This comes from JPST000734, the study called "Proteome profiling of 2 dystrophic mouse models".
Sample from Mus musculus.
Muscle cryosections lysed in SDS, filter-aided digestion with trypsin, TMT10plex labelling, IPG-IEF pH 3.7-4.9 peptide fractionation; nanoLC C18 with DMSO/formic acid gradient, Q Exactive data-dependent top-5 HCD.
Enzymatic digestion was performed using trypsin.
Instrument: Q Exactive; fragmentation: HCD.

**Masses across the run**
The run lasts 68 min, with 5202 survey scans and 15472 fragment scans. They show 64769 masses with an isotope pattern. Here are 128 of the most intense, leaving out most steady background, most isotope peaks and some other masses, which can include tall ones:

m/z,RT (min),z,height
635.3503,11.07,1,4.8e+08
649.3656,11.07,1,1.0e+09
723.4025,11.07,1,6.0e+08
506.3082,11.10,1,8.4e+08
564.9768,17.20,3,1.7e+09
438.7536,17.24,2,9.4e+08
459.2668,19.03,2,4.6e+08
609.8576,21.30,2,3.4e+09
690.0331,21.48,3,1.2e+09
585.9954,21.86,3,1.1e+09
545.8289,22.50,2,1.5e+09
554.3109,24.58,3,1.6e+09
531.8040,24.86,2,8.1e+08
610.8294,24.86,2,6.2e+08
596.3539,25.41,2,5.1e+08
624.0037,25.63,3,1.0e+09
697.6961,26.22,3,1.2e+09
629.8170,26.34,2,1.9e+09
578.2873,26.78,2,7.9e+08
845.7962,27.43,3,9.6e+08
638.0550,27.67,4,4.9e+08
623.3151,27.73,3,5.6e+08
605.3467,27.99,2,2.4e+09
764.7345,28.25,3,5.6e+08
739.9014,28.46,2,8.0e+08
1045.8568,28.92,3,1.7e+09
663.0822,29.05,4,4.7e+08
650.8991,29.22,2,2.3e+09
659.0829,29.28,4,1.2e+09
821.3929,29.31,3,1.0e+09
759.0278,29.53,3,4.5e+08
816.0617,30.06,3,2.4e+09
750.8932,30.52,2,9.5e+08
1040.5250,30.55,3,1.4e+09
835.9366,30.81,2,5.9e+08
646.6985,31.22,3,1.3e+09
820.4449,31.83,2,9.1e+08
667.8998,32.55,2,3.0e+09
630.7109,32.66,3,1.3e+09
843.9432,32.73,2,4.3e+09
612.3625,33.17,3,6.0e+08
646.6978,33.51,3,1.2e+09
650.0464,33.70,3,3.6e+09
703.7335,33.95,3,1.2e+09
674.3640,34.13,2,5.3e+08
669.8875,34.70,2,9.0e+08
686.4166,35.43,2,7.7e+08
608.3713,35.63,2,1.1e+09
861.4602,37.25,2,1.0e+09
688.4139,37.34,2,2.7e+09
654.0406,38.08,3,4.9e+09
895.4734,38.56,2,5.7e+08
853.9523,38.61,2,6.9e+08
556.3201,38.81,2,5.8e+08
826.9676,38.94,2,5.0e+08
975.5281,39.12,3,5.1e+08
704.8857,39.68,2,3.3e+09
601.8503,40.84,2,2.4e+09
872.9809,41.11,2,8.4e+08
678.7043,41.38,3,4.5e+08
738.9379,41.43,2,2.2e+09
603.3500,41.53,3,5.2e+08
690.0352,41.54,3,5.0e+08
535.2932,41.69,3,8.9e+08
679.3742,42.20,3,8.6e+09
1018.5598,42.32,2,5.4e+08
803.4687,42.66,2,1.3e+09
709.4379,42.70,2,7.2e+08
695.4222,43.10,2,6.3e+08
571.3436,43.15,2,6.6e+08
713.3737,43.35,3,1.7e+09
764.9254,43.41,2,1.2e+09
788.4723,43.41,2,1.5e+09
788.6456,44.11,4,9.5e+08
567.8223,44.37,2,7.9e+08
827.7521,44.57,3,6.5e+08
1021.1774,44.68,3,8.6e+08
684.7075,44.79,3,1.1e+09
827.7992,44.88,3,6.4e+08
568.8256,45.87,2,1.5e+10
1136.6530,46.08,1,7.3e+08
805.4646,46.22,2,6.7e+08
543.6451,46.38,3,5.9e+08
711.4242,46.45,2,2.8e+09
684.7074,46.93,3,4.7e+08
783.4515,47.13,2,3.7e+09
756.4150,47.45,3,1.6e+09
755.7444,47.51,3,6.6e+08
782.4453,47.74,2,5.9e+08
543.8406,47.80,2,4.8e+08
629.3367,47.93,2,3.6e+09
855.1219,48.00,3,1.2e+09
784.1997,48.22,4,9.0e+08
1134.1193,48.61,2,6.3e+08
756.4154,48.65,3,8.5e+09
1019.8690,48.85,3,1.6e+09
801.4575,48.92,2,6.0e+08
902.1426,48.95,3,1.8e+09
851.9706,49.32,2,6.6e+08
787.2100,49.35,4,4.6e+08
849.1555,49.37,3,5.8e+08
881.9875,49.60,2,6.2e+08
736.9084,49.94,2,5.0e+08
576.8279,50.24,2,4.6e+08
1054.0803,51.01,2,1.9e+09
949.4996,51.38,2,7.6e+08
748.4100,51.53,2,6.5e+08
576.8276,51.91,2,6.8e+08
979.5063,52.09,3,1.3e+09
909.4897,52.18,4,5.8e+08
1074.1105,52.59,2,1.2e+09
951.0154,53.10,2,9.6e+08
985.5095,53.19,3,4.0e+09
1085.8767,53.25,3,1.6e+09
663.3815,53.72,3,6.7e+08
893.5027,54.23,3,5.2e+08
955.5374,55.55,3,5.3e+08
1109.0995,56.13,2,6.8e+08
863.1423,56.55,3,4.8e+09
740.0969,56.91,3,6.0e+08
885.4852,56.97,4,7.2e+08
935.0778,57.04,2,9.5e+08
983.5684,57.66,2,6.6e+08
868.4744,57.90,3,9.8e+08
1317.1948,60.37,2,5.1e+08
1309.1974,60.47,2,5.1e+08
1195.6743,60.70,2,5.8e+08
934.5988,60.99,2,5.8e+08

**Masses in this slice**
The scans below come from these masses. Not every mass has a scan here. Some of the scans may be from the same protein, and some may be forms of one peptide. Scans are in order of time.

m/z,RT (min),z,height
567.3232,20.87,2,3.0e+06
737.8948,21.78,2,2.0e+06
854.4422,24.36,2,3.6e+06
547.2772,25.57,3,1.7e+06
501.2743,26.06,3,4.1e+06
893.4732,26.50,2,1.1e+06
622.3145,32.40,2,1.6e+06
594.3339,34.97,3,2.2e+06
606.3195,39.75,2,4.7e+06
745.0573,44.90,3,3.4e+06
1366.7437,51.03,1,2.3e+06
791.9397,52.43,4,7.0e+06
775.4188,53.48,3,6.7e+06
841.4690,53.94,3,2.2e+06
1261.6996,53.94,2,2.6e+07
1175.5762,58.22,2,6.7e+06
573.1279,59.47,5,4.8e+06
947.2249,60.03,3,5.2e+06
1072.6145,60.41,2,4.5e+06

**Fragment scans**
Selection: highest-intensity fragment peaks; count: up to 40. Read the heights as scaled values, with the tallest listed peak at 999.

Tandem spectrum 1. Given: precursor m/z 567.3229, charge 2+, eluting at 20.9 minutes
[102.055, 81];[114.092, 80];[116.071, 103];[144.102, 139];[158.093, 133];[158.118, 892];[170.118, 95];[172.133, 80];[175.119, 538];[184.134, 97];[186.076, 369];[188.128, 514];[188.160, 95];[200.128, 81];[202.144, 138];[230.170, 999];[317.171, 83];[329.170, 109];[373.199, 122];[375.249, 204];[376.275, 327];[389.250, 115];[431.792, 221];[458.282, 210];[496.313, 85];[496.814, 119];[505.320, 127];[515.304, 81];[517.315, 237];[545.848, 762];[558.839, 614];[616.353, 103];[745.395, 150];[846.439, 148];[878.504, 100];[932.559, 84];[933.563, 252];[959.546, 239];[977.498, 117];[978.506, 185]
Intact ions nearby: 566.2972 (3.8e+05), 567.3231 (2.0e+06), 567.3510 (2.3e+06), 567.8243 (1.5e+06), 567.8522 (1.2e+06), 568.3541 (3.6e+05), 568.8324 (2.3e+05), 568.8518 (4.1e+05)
Peak labels:
y1 +R	175.119
y3 +TL	389.250
b1 +[TMT6plex]-K[Succinyl]	458.282
b2 +G	515.304
b3 +T	616.353
b4 +E	745.395
b4++	373.199
b5 +T	846.439
y1-NH3	158.093
immonium E	102.055
cleaved tag	230.170
ID: [TMT6plex]-K[Succinyl]GTETLR, high, 90%
From: Obscurin (Obscn, A2AAJ9)

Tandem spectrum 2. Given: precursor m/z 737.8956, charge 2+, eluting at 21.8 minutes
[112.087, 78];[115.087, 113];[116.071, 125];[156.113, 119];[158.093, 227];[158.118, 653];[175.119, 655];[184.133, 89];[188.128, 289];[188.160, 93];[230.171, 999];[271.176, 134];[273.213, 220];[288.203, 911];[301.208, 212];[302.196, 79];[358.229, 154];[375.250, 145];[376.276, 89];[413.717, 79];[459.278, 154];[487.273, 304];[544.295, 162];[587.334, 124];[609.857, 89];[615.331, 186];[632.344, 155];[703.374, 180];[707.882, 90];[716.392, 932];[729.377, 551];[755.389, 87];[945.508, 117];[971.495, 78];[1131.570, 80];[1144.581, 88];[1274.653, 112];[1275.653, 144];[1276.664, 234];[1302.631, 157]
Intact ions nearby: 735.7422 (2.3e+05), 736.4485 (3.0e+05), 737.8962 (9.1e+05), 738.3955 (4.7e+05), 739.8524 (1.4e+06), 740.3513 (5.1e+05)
Peak labels:
y1 +R	175.119
y2 +L	288.203
y6	632.344
y7 +A	703.374
b1 +[TMT6plex]-A	301.208
b2 +G	358.229
b3 +E	487.273
b4 +G	544.295
b5 +A	615.331
y1-NH3	158.093
y2-NH3	271.176
b6-NH3	755.389
b7-NH3++	413.717
a1	273.213
a3	459.278
a5	587.334
precursor-NH3++	729.377
immonium R-NH3	112.087
cleaved tag	230.171
ID: [TMT6plex]-AGEGAR[Deamidated]AGASELR, moderate, 80%; or none of these, very low, 20%
From: Heat shock protein beta-2 (Hspb2, Q99PR8), if the peptide is right

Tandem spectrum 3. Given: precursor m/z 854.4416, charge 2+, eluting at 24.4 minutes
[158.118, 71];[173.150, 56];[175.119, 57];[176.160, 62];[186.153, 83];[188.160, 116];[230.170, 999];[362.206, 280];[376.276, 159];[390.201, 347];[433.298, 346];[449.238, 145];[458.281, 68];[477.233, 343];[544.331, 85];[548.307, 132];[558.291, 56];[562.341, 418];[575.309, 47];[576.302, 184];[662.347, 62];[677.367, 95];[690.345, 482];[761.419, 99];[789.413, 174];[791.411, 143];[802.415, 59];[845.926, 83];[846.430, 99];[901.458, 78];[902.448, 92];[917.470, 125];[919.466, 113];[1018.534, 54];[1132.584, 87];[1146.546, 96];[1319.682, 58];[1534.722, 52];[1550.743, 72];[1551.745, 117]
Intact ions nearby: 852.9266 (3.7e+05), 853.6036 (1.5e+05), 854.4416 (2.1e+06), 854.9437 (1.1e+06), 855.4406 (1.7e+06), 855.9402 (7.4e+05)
Peak labels:
y1 +K[TMT6plex]	376.276
y2 +G	433.298
y3 +E	562.341
y4 +D	677.367
y5 +N	791.411
y6 +Q	919.466
y7 +V	1018.534
y8 +N	1132.584
b1 +[TMT6plex]-C[Carbamidomethyl]	390.201
b2 +S	477.233
b3 +V	576.302
b4 +N	690.345
b5 +V	789.413
b6 +Q	917.470
b8 +ND	1146.546
y3-H2O	544.331
y6-H2O	901.458
y6-NH3	902.448
b3-H2O	558.291
a1	362.206
a2	449.238
a3	548.307
a4	662.347
a5	761.419
precursor-NH3++	845.926
cleaved tag	230.170
precursor-NH3++ iso1	846.430
ID: [TMT6plex]-C[Carbamidomethyl]SVNVQNDEGK[TMT6plex], very high, 99%
From: Endothelial cell-selective adhesion molecule (Esam, Q925F2)

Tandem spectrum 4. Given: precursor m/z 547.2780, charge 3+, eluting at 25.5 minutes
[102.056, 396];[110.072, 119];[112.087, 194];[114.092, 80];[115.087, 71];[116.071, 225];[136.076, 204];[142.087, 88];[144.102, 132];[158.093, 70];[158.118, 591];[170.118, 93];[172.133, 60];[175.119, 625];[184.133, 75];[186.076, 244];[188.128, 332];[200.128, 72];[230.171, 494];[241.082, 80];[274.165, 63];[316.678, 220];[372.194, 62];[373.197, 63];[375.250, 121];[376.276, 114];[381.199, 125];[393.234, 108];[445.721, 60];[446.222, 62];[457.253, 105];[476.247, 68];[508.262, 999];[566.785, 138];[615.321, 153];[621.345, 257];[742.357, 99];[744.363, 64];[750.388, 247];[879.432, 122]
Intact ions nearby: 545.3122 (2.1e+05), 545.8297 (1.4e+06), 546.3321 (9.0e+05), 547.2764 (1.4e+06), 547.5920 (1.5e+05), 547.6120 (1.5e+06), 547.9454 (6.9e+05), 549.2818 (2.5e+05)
Peak labels:
y1 +R	175.119
y5++	316.678
y6++ +E	381.199
y7++ +E	445.721
y9++ +IE	566.785
b1 +[TMT6plex]-Y	393.234
b2 +D	508.262
b3 +I	621.345
b4 +E	750.388
b5 +E	879.432
y1-NH3	158.093
y3-NH3	457.253
y5-NH3	615.321
y6-NH3	744.363
y6-H2O++	372.194
immonium E	102.056
immonium R-NH3	112.087
immonium Y	136.076
cleaved tag	230.171
y7++ iso1	446.222
ID: [TMT6plex]-YDIEEEGTE[Methyl]RR, moderate, 80%; or [TMT6plex]-YDIEEEGTER[Methyl]R, very low, 10%
From: Obscurin (Obscn, A2AAJ9)

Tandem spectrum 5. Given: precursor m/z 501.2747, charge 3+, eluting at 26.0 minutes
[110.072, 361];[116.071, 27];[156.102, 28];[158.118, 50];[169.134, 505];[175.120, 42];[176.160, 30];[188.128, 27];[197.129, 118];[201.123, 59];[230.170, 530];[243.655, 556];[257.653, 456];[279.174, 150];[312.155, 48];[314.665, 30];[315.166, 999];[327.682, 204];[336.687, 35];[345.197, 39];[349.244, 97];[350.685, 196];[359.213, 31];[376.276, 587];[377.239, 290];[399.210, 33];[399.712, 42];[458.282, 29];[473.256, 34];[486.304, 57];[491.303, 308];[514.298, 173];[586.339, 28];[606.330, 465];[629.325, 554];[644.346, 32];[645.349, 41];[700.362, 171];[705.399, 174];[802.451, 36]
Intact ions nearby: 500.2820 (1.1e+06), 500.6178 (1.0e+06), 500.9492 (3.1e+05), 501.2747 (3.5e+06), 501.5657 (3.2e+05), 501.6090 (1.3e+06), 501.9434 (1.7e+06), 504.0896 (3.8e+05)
Peak labels:
y1 +K[TMT6plex]	376.276
y2 +D	491.303
y3 +D	606.330
y4 +V	705.399
y5 +P	802.451
b1 +[TMT6plex]-F	377.239
b2 +H	514.298
b2++	257.653
b3 +D	629.325
b3++	315.166
b4 +A	700.362
b4++	350.685
b5++ +P	399.210
a1	349.244
a2	486.304
int. PV-CO	169.134
int. PV	197.129
int. PVD	312.155
immonium H	110.072
cleaved tag	230.170
ID: [TMT6plex]-FHDAPVDDK[TMT6plex], very high, 99%
From: Ankyrin repeat and SOCS box protein 2 (Asb2, Q8K0L0)

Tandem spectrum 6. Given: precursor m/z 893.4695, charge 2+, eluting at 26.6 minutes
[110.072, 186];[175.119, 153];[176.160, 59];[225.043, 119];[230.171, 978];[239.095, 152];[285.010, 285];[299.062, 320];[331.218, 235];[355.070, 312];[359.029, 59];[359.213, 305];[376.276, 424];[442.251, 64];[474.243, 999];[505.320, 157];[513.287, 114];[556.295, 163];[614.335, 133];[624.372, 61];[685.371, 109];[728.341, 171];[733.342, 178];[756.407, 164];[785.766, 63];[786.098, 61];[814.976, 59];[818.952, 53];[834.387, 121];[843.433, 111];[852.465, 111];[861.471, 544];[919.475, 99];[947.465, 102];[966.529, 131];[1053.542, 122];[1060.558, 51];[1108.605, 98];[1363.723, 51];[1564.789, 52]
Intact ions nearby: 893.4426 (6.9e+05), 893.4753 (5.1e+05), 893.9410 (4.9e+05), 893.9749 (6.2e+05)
Peak labels:
y1 +K[TMT6plex]	376.276
y2 +E	505.320
y7	966.529
y9 +AA	1108.605
b1 +[TMT6plex]-E	359.213
y12-CH4SO	1363.723
b2-CH4SO	442.251
b3-CH4SO	513.287
b4-CH4SO	614.335
b5-CH4SO	685.371
b6-CH4SO	756.407
a1	331.218
precursor-CH4SO++	861.471
cleaved tag	230.171
ID: [TMT6plex]-EM[Oxidation]ATAASSSSLEK[TMT6plex], moderate, 80%; or none of these, very low, 20%
From: Actin, alpha skeletal muscle (Acta1, P68134) (or a close relative), if the peptide is right

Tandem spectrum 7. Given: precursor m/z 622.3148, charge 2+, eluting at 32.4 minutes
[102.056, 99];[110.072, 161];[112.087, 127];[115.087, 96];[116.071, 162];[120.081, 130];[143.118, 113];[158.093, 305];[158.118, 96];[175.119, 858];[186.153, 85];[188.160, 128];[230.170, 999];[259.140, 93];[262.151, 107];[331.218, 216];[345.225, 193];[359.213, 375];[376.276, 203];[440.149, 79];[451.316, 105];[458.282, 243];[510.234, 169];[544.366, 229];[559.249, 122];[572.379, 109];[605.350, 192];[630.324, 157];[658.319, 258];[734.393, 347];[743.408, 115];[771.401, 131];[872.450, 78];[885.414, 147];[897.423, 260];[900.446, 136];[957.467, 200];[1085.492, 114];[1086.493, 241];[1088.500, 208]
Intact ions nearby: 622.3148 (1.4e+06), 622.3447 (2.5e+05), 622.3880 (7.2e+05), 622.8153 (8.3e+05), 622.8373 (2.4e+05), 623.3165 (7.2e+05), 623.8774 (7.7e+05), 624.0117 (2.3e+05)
Peak labels:
y1 +R	175.119
y4 +M[Dioxidation]AT	510.234
y7 +VFE	885.414
b1 +[TMT6plex]-E	359.213
b2 +V	458.282
b3 +F	605.350
b4 +E	734.393
b5 +M[Dioxidation]	897.423
y1-NH3	158.093
y2-NH3	259.140
a1	331.218
int. FEM[Dioxidation]	440.149
immonium E	102.056
immonium R-NH3	112.087
immonium F	120.081
cleaved tag	230.170
ID: [TMT6plex]-EVFEM[Dioxidation]ATR, high, 90%
From: Transforming protein RhoA (Rhoa, Q9QUI0) (or a close relative)

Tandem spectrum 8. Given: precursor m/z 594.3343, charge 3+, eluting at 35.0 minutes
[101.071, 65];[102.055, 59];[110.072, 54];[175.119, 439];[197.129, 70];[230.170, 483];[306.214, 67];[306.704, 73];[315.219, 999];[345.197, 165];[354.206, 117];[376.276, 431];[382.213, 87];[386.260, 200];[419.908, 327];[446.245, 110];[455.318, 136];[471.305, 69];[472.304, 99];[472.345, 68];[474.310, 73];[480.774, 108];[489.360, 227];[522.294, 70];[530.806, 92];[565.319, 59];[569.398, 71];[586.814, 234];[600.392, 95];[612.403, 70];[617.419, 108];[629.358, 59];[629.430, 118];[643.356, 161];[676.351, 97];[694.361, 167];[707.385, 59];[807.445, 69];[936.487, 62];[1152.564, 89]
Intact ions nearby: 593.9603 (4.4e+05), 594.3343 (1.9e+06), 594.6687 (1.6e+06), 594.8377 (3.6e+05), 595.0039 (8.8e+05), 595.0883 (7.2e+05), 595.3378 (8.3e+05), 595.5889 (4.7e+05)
Peak labels:
y1 +R	175.119
y3 +PK[TMT6plex]	629.430
y3++	315.219
b1 +[TMT6plex]-D	345.197
b2 +T	446.245
b4 +FT	694.361
b5 +I	807.445
b6 +E	936.487
b8 +TD	1152.564
y3-NH3	612.403
y3-NH3++	306.704
b4-H2O	676.351
a3	565.319
int. PK[TMT6plex]	455.318
immonium E	102.055
cleaved tag	230.170
ID: [TMT6plex]-DTFTIETDPK[TMT6plex]R, very high, 99%
From: Cadherin-5 (Cdh5, P55284)

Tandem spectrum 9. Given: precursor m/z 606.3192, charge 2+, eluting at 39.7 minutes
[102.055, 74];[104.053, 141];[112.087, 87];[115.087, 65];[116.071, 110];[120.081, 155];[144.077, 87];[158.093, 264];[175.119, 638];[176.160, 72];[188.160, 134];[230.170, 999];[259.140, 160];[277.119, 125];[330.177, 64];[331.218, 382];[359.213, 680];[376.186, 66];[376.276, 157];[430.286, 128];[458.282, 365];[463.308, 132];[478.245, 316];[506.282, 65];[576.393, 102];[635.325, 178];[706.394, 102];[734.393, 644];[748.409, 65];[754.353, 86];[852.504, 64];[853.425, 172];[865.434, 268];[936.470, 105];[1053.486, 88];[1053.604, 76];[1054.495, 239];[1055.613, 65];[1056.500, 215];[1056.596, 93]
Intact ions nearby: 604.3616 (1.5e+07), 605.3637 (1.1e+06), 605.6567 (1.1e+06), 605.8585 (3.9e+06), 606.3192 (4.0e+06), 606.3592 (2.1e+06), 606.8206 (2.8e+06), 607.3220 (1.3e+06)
Relative to scan 7, the neutral mass is about 31.99 Da lighter. The peaks in common include that scan's b1, b2, b4 and y1. Shifted by that mass: that scan's b5 to 865.434, y4 to 478.245, y7 to 853.425.
Peak labels:
y1 +R	175.119
y4 +MAT	478.245
y6 +FE	754.353
y7 +V	853.425
b1 +[TMT6plex]-E	359.213
b2 +V	458.282
b4 +FE	734.393
b5 +M	865.434
b6 +A	936.470
y1-NH3	158.093
y2-NH3	259.140
y3-NH3	330.177
a1	331.218
a2	430.286
a4	706.394
int. FE	277.119
int. VFE	376.186
immonium E	102.055
immonium M	104.053
immonium R-NH3	112.087
immonium F	120.081
cleaved tag	230.170
ID: [TMT6plex]-EVFEMATR, very high, 99%
From: Transforming protein RhoA (Rhoa, Q9QUI0) (or a close relative)

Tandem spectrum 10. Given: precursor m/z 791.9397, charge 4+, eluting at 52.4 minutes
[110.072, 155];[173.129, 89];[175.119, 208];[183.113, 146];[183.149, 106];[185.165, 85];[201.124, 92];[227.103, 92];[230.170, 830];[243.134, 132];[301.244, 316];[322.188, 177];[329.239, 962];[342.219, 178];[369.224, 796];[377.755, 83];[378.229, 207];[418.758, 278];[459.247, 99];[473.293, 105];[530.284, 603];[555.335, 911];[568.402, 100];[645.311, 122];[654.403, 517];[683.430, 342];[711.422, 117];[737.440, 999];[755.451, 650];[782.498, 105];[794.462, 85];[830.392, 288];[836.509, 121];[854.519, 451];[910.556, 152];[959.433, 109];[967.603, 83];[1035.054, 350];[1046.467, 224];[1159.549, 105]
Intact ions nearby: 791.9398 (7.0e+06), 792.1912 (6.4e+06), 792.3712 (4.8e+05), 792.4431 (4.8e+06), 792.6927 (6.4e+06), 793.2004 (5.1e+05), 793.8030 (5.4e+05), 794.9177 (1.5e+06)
Peak labels:
y1 +R	175.119
y2 +F	322.188
y3 +H	459.247
y4 +A	530.284
y5 +D	645.311
y7 +GQ	830.392
y8 +E	959.433
y9 +S	1046.467
y10 +L	1159.549
y16++	1035.054
b1 +[TMT6plex]-V	329.239
b3 +PE	555.335
b4 +V	654.403
b5 +T	755.451
b6 +V	854.519
b7 +L	967.603
b5-H2O	737.440
b6-H2O	836.509
a1	301.244
int. VT-CO	173.129
int. VT-H2O	183.113
int. VT	201.124
int. PE	227.103
int. LE	243.134
int. K[TMT6plex]D	473.293
int. PLK[TMT6plex]	568.402
int. PLK[TMT6plex]D	683.430
int. PLK[TMT6plex]DV	782.498
int. PLK[TMT6plex]DVQ	910.556
immonium H	110.072
cleaved tag	230.170
ID: [TMT6plex]-VPEVTVLEPLK[TMT6plex]DVQLSEGQDAHFR, very high, 99%
From: Obscurin (Obscn, A2AAJ9)

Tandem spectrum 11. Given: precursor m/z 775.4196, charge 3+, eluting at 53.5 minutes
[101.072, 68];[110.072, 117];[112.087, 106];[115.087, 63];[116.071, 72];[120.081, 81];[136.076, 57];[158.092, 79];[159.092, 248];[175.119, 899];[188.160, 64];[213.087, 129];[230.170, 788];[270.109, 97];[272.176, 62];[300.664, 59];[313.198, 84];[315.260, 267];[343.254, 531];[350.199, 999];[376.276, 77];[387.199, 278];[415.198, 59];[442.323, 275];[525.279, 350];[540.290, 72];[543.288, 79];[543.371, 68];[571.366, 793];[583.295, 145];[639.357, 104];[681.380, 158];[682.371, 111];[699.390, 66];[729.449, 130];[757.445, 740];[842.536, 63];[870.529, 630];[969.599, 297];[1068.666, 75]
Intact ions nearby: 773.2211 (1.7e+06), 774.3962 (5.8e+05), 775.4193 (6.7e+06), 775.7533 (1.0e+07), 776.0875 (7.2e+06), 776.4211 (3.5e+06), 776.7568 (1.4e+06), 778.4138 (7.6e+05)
Peak labels:
y1 +R	175.119
y3 +PD	387.199
y5++ +GR	300.664
y6 +V	699.390
y6++	350.199
b1 +[TMT6plex]-L	343.254
b2 +V	442.323
b3 +E	571.366
b4 +W	757.445
b5 +I	870.529
b6 +V	969.599
b7 +V	1068.666
y1-NH3	158.092
y5-NH3	583.295
y6-H2O	681.380
a1	315.260
a3	543.371
a4	729.449
a5	842.536
int. PD	213.087
int. GPD	270.109
int. VGR	313.198
int. VEW	415.198
int. PDVGR	525.279
immonium Q	101.072
immonium R-NH3	112.087
immonium W	159.092
cleaved tag	230.170
ID: [TMT6plex]-LVEWIVVQC[Carbamidomethyl]GPDVGRPDR, very high, 99%
From: Transgelin (Tagln, P37804)

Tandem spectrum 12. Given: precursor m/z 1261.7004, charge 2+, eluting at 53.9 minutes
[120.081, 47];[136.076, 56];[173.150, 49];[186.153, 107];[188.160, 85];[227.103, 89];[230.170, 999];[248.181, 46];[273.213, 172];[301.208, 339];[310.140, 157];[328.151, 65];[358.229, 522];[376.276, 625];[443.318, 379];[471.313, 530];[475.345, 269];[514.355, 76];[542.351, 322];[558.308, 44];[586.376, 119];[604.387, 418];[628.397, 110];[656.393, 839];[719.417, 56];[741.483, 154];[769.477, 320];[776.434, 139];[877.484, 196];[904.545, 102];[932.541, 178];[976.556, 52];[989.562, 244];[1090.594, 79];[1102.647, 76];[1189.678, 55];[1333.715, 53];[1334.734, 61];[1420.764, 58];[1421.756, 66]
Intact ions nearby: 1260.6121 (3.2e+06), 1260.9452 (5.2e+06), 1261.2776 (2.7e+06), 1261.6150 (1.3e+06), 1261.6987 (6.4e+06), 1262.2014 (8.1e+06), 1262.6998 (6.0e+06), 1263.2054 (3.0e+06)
Peak labels:
y1 +K[TMT6plex]	376.276
y2 +V	475.345
y3 +E	604.387
y4 +D	719.417
y5 +G	776.434
y6 +T	877.484
y7 +V	976.556
y8 +N	1090.594
b1 +[TMT6plex]-A	301.208
b2 +G	358.229
b3 +L	471.313
b4 +A	542.351
b5 +N	656.393
b6 +L	769.477
b7 +Y	932.541
b8 +G	989.562
b9 +I	1102.647
b10 +S	1189.678
y3-H2O	586.376
a1	273.213
a3	443.318
a4	514.355
a5	628.397
a6	741.483
a7	904.545
immonium Y	136.076
cleaved tag	230.170
ID: [TMT6plex]-AGLANLYGISGSVNVTGDEVK[TMT6plex], very high, 99%
From: Fructose-1,6-bisphosphatase isozyme 2 (Fbp2, P70695)

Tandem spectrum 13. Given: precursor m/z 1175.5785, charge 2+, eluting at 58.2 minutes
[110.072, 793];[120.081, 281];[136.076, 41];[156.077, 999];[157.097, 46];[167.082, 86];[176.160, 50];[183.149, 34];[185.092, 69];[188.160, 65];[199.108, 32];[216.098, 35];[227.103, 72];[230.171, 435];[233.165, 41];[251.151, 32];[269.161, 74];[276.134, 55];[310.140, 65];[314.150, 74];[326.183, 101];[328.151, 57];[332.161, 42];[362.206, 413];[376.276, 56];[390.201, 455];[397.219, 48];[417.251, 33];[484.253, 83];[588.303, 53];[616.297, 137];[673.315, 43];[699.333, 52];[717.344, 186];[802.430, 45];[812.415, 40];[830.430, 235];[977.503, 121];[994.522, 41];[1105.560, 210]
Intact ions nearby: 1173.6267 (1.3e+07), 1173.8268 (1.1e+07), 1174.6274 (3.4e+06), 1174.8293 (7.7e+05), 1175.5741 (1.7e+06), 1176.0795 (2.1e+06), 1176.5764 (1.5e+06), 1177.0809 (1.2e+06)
Peak labels:
y1 +H	156.077
y2 +I	269.161
y3 +G	326.183
y4 +A	397.219
y5 +S	484.253
b1 +[TMT6plex]-C[Carbamidomethyl]	390.201
b3 +PE	616.297
b4 +T	717.344
b5 +L	830.430
b6 +F	977.503
b7 +Q	1105.560
y2-H2O	251.151
b4-H2O	699.333
b5-H2O	812.415
a1	362.206
a3	588.303
a5	802.430
int. PS-CO	157.097
int. PS-H2O	167.082
int. PS	185.092
int. PE-CO	199.108
int. SAG	216.098
int. PE	227.103
int. FQ	276.134
int. PET-H2O	310.140
int. PSF-H2O	314.150
int. PET	328.151
int. PSF	332.161
immonium H	110.072
immonium F	120.081
cleaved tag	230.171
ID: [TMT6plex]-C[Carbamidomethyl]PETLFQPSFIGMESAGIH, very high, 99%
From: Actin, alpha skeletal muscle (Acta1, P68134) (or a close relative)

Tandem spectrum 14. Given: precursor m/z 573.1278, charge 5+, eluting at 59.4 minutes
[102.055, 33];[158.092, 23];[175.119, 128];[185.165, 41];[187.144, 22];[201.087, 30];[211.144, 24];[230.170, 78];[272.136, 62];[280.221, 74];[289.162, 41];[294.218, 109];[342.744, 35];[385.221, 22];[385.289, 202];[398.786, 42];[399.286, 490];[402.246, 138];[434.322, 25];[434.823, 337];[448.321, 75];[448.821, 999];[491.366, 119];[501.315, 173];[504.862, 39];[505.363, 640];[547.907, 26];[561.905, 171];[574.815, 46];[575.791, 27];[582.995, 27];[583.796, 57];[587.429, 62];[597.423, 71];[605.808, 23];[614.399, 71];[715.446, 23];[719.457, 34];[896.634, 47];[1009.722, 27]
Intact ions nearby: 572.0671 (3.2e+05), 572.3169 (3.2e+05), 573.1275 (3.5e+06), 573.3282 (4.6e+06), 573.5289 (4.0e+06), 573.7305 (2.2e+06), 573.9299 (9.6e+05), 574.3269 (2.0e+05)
Peak labels:
y1 +R	175.119
y2 +N	289.162
y3 +L	402.246
y4 +V	501.315
y5 +L	614.399
y6 +T	715.446
y11++	605.808
b1 +[TMT6plex]-K[TMT6plex]	587.429
b1++	294.218
b2++ +P	342.744
b3++ +L	399.286
b4 +V	896.634
b4++	448.821
b5 +I	1009.722
b5++	505.363
b6++ +I	561.905
b7++ +A	597.423
b9++ +ED	719.457
y1-NH3	158.092
y2-NH3	272.136
y3-NH3	385.221
int. AE	201.087
int. PL	211.144
immonium E	102.055
cleaved tag	230.170
ID: [TMT6plex]-K[TMT6plex]PLVIIAEDVDGEALSTLVLNR, carrying a calcium ion in place of two protons (+37.947 Da) at an undetermined site, high, 90%
From: 60 kDa heat shock protein, mitochondrial (Hspd1, P63038)

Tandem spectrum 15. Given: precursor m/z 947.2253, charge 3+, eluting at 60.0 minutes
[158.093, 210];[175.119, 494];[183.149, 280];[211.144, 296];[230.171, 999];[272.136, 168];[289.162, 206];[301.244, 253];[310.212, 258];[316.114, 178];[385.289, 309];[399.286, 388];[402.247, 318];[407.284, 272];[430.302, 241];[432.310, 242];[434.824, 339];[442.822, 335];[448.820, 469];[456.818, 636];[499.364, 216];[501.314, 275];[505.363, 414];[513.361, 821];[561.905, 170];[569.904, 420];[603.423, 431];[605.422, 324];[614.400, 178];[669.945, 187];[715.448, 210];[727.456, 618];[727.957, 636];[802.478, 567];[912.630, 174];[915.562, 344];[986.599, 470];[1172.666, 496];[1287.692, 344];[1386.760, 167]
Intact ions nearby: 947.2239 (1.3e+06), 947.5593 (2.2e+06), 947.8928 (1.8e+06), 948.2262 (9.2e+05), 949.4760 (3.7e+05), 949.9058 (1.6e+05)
Relative to scan 14, this peptide measures about 21.95 Da lighter. The peaks in common include scan 14's y1, y2, y3, y4, y5 and y6.
Peak labels:
y1 +R	175.119
y2 +N	289.162
y3 +L	402.247
y4 +V	501.314
y5 +L	614.400
y6 +T	715.448
y7 +S	802.478
y8 +L	915.562
y9 +A	986.599
y11 +GE	1172.666
y12 +D	1287.692
y13 +V	1386.760
b3++ +[TMT6plex]-K[TMT6plex]P[Oxidation]L	407.284
b4 +V	912.630
b4++	456.818
b5++ +I	513.361
b6++ +I	569.904
b7++ +A	605.422
b8++ +E	669.945
b9++ +D	727.456
y1-NH3	158.093
y2-NH3	272.136
int. AED	316.114
cleaved tag	230.171
b9++ iso1	727.957
ID: [TMT6plex]-K[TMT6plex]P[Oxidation]LVIIAEDVDGEALSTLVLNR, moderate, 70%; or none of these, very low, 30%
From: 60 kDa heat shock protein, mitochondrial (Hspd1, P63038), if the peptide is right

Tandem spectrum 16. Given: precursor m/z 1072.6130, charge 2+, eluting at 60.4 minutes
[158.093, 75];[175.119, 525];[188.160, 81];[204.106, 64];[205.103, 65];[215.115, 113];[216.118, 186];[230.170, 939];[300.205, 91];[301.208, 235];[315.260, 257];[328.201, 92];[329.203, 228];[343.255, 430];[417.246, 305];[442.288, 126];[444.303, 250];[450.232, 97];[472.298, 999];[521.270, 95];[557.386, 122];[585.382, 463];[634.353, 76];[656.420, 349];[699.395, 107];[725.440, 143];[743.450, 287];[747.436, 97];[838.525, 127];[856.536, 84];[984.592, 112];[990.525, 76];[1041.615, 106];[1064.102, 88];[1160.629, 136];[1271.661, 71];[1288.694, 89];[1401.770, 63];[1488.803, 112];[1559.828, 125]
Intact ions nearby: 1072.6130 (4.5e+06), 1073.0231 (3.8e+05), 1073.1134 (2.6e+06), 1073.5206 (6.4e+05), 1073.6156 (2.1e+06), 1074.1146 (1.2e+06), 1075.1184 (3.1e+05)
Peak labels:
y1 +R	175.119
y4 +SST	450.232
y5 +A	521.270
y6 +L	634.353
y7 +I	747.436
y9 +NE	990.525
y11 +GL	1160.629
y12 +Q	1288.694
y13 +L	1401.770
y14 +S	1488.803
y15 +A	1559.828
b1 +[TMT6plex]-L	343.255
b2 +E	472.298
b3 +L	585.382
b4 +A	656.420
b5 +S	743.450
b6 +L	856.536
b7 +Q	984.592
b8 +G	1041.615
y1-NH3	158.093
y12-NH3	1271.661
b5-H2O	725.440
b6-H2O	838.525
a1	315.260
a2	444.303
a3	557.386
precursor-NH3++	1064.102
cleaved tag	230.170
ID: [TMT6plex]-LELASLQGLNEILASSTR, very high, 99%
From: DnaJ homolog subfamily C member 2 (Dnajc2, P54103)

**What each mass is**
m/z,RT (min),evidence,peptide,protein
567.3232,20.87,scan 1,[TMT6plex]-K[Succinyl]GTETLR,Obscn
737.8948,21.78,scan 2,[TMT6plex]-AGEGAR[Deamidated]AGASELR (uncertain),"Hspb2, if the peptide is right"
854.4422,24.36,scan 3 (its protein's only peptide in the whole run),[TMT6plex]-C[Carbamidomethyl]SVNVQNDEGK[TMT6plex],Esam (rests on one peptide)
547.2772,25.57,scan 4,[TMT6plex]-YDIEEEGTE[Methyl]RR (site uncertain),Obscn
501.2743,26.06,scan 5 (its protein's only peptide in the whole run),[TMT6plex]-FHDAPVDDK[TMT6plex],Asb2 (rests on one peptide)
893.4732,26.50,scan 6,[TMT6plex]-EM[Oxidation]ATAASSSSLEK[TMT6plex] (uncertain),"Acta1 (or a close relative), if the peptide is right"
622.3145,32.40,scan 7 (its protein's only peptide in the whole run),[TMT6plex]-EVFEM[Dioxidation]ATR,Rhoa (or a close relative) (rests on one peptide)
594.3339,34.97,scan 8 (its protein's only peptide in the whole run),[TMT6plex]-DTFTIETDPK[TMT6plex]R,Cdh5 (rests on one peptide)
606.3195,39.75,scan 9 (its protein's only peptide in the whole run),[TMT6plex]-EVFEMATR,Rhoa (or a close relative) (rests on one peptide)
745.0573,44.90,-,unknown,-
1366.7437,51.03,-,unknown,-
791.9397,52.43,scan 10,[TMT6plex]-VPEVTVLEPLK[TMT6plex]DVQLSEGQDAHFR,Obscn
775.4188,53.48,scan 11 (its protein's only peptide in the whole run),[TMT6plex]-LVEWIVVQC[Carbamidomethyl]GPDVGRPDR,Tagln (rests on one peptide)
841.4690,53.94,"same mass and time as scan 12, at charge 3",[TMT6plex]-AGLANLYGISGSVNVTGDEVK[TMT6plex],Fbp2
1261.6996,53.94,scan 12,[TMT6plex]-AGLANLYGISGSVNVTGDEVK[TMT6plex],Fbp2
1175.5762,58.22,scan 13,[TMT6plex]-C[Carbamidomethyl]PETLFQPSFIGMESAGIH,Acta1 (or a close relative)
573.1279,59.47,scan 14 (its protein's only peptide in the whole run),[TMT6plex]-K[TMT6plex]PLVIIAEDVDGEALSTLVLNR + a calcium ion in place of two protons (+37.947 Da) (site open),Hspd1 (rests on one peptide)
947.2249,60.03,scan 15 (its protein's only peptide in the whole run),[TMT6plex]-K[TMT6plex]P[Oxidation]LVIIAEDVDGEALSTLVLNR (uncertain),"Hspd1, if the peptide is right (rests on one peptide)"
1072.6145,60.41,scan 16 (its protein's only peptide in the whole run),[TMT6plex]-LELASLQGLNEILASSTR,Dnajc2 (rests on one peptide)

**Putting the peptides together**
- Scans 1, 4 and 10: 3 peptides of Obscurin (Obscn, A2AAJ9). These scans cover residues 376-386, 3739-3745 and 5193-5216 of its 8886 residues.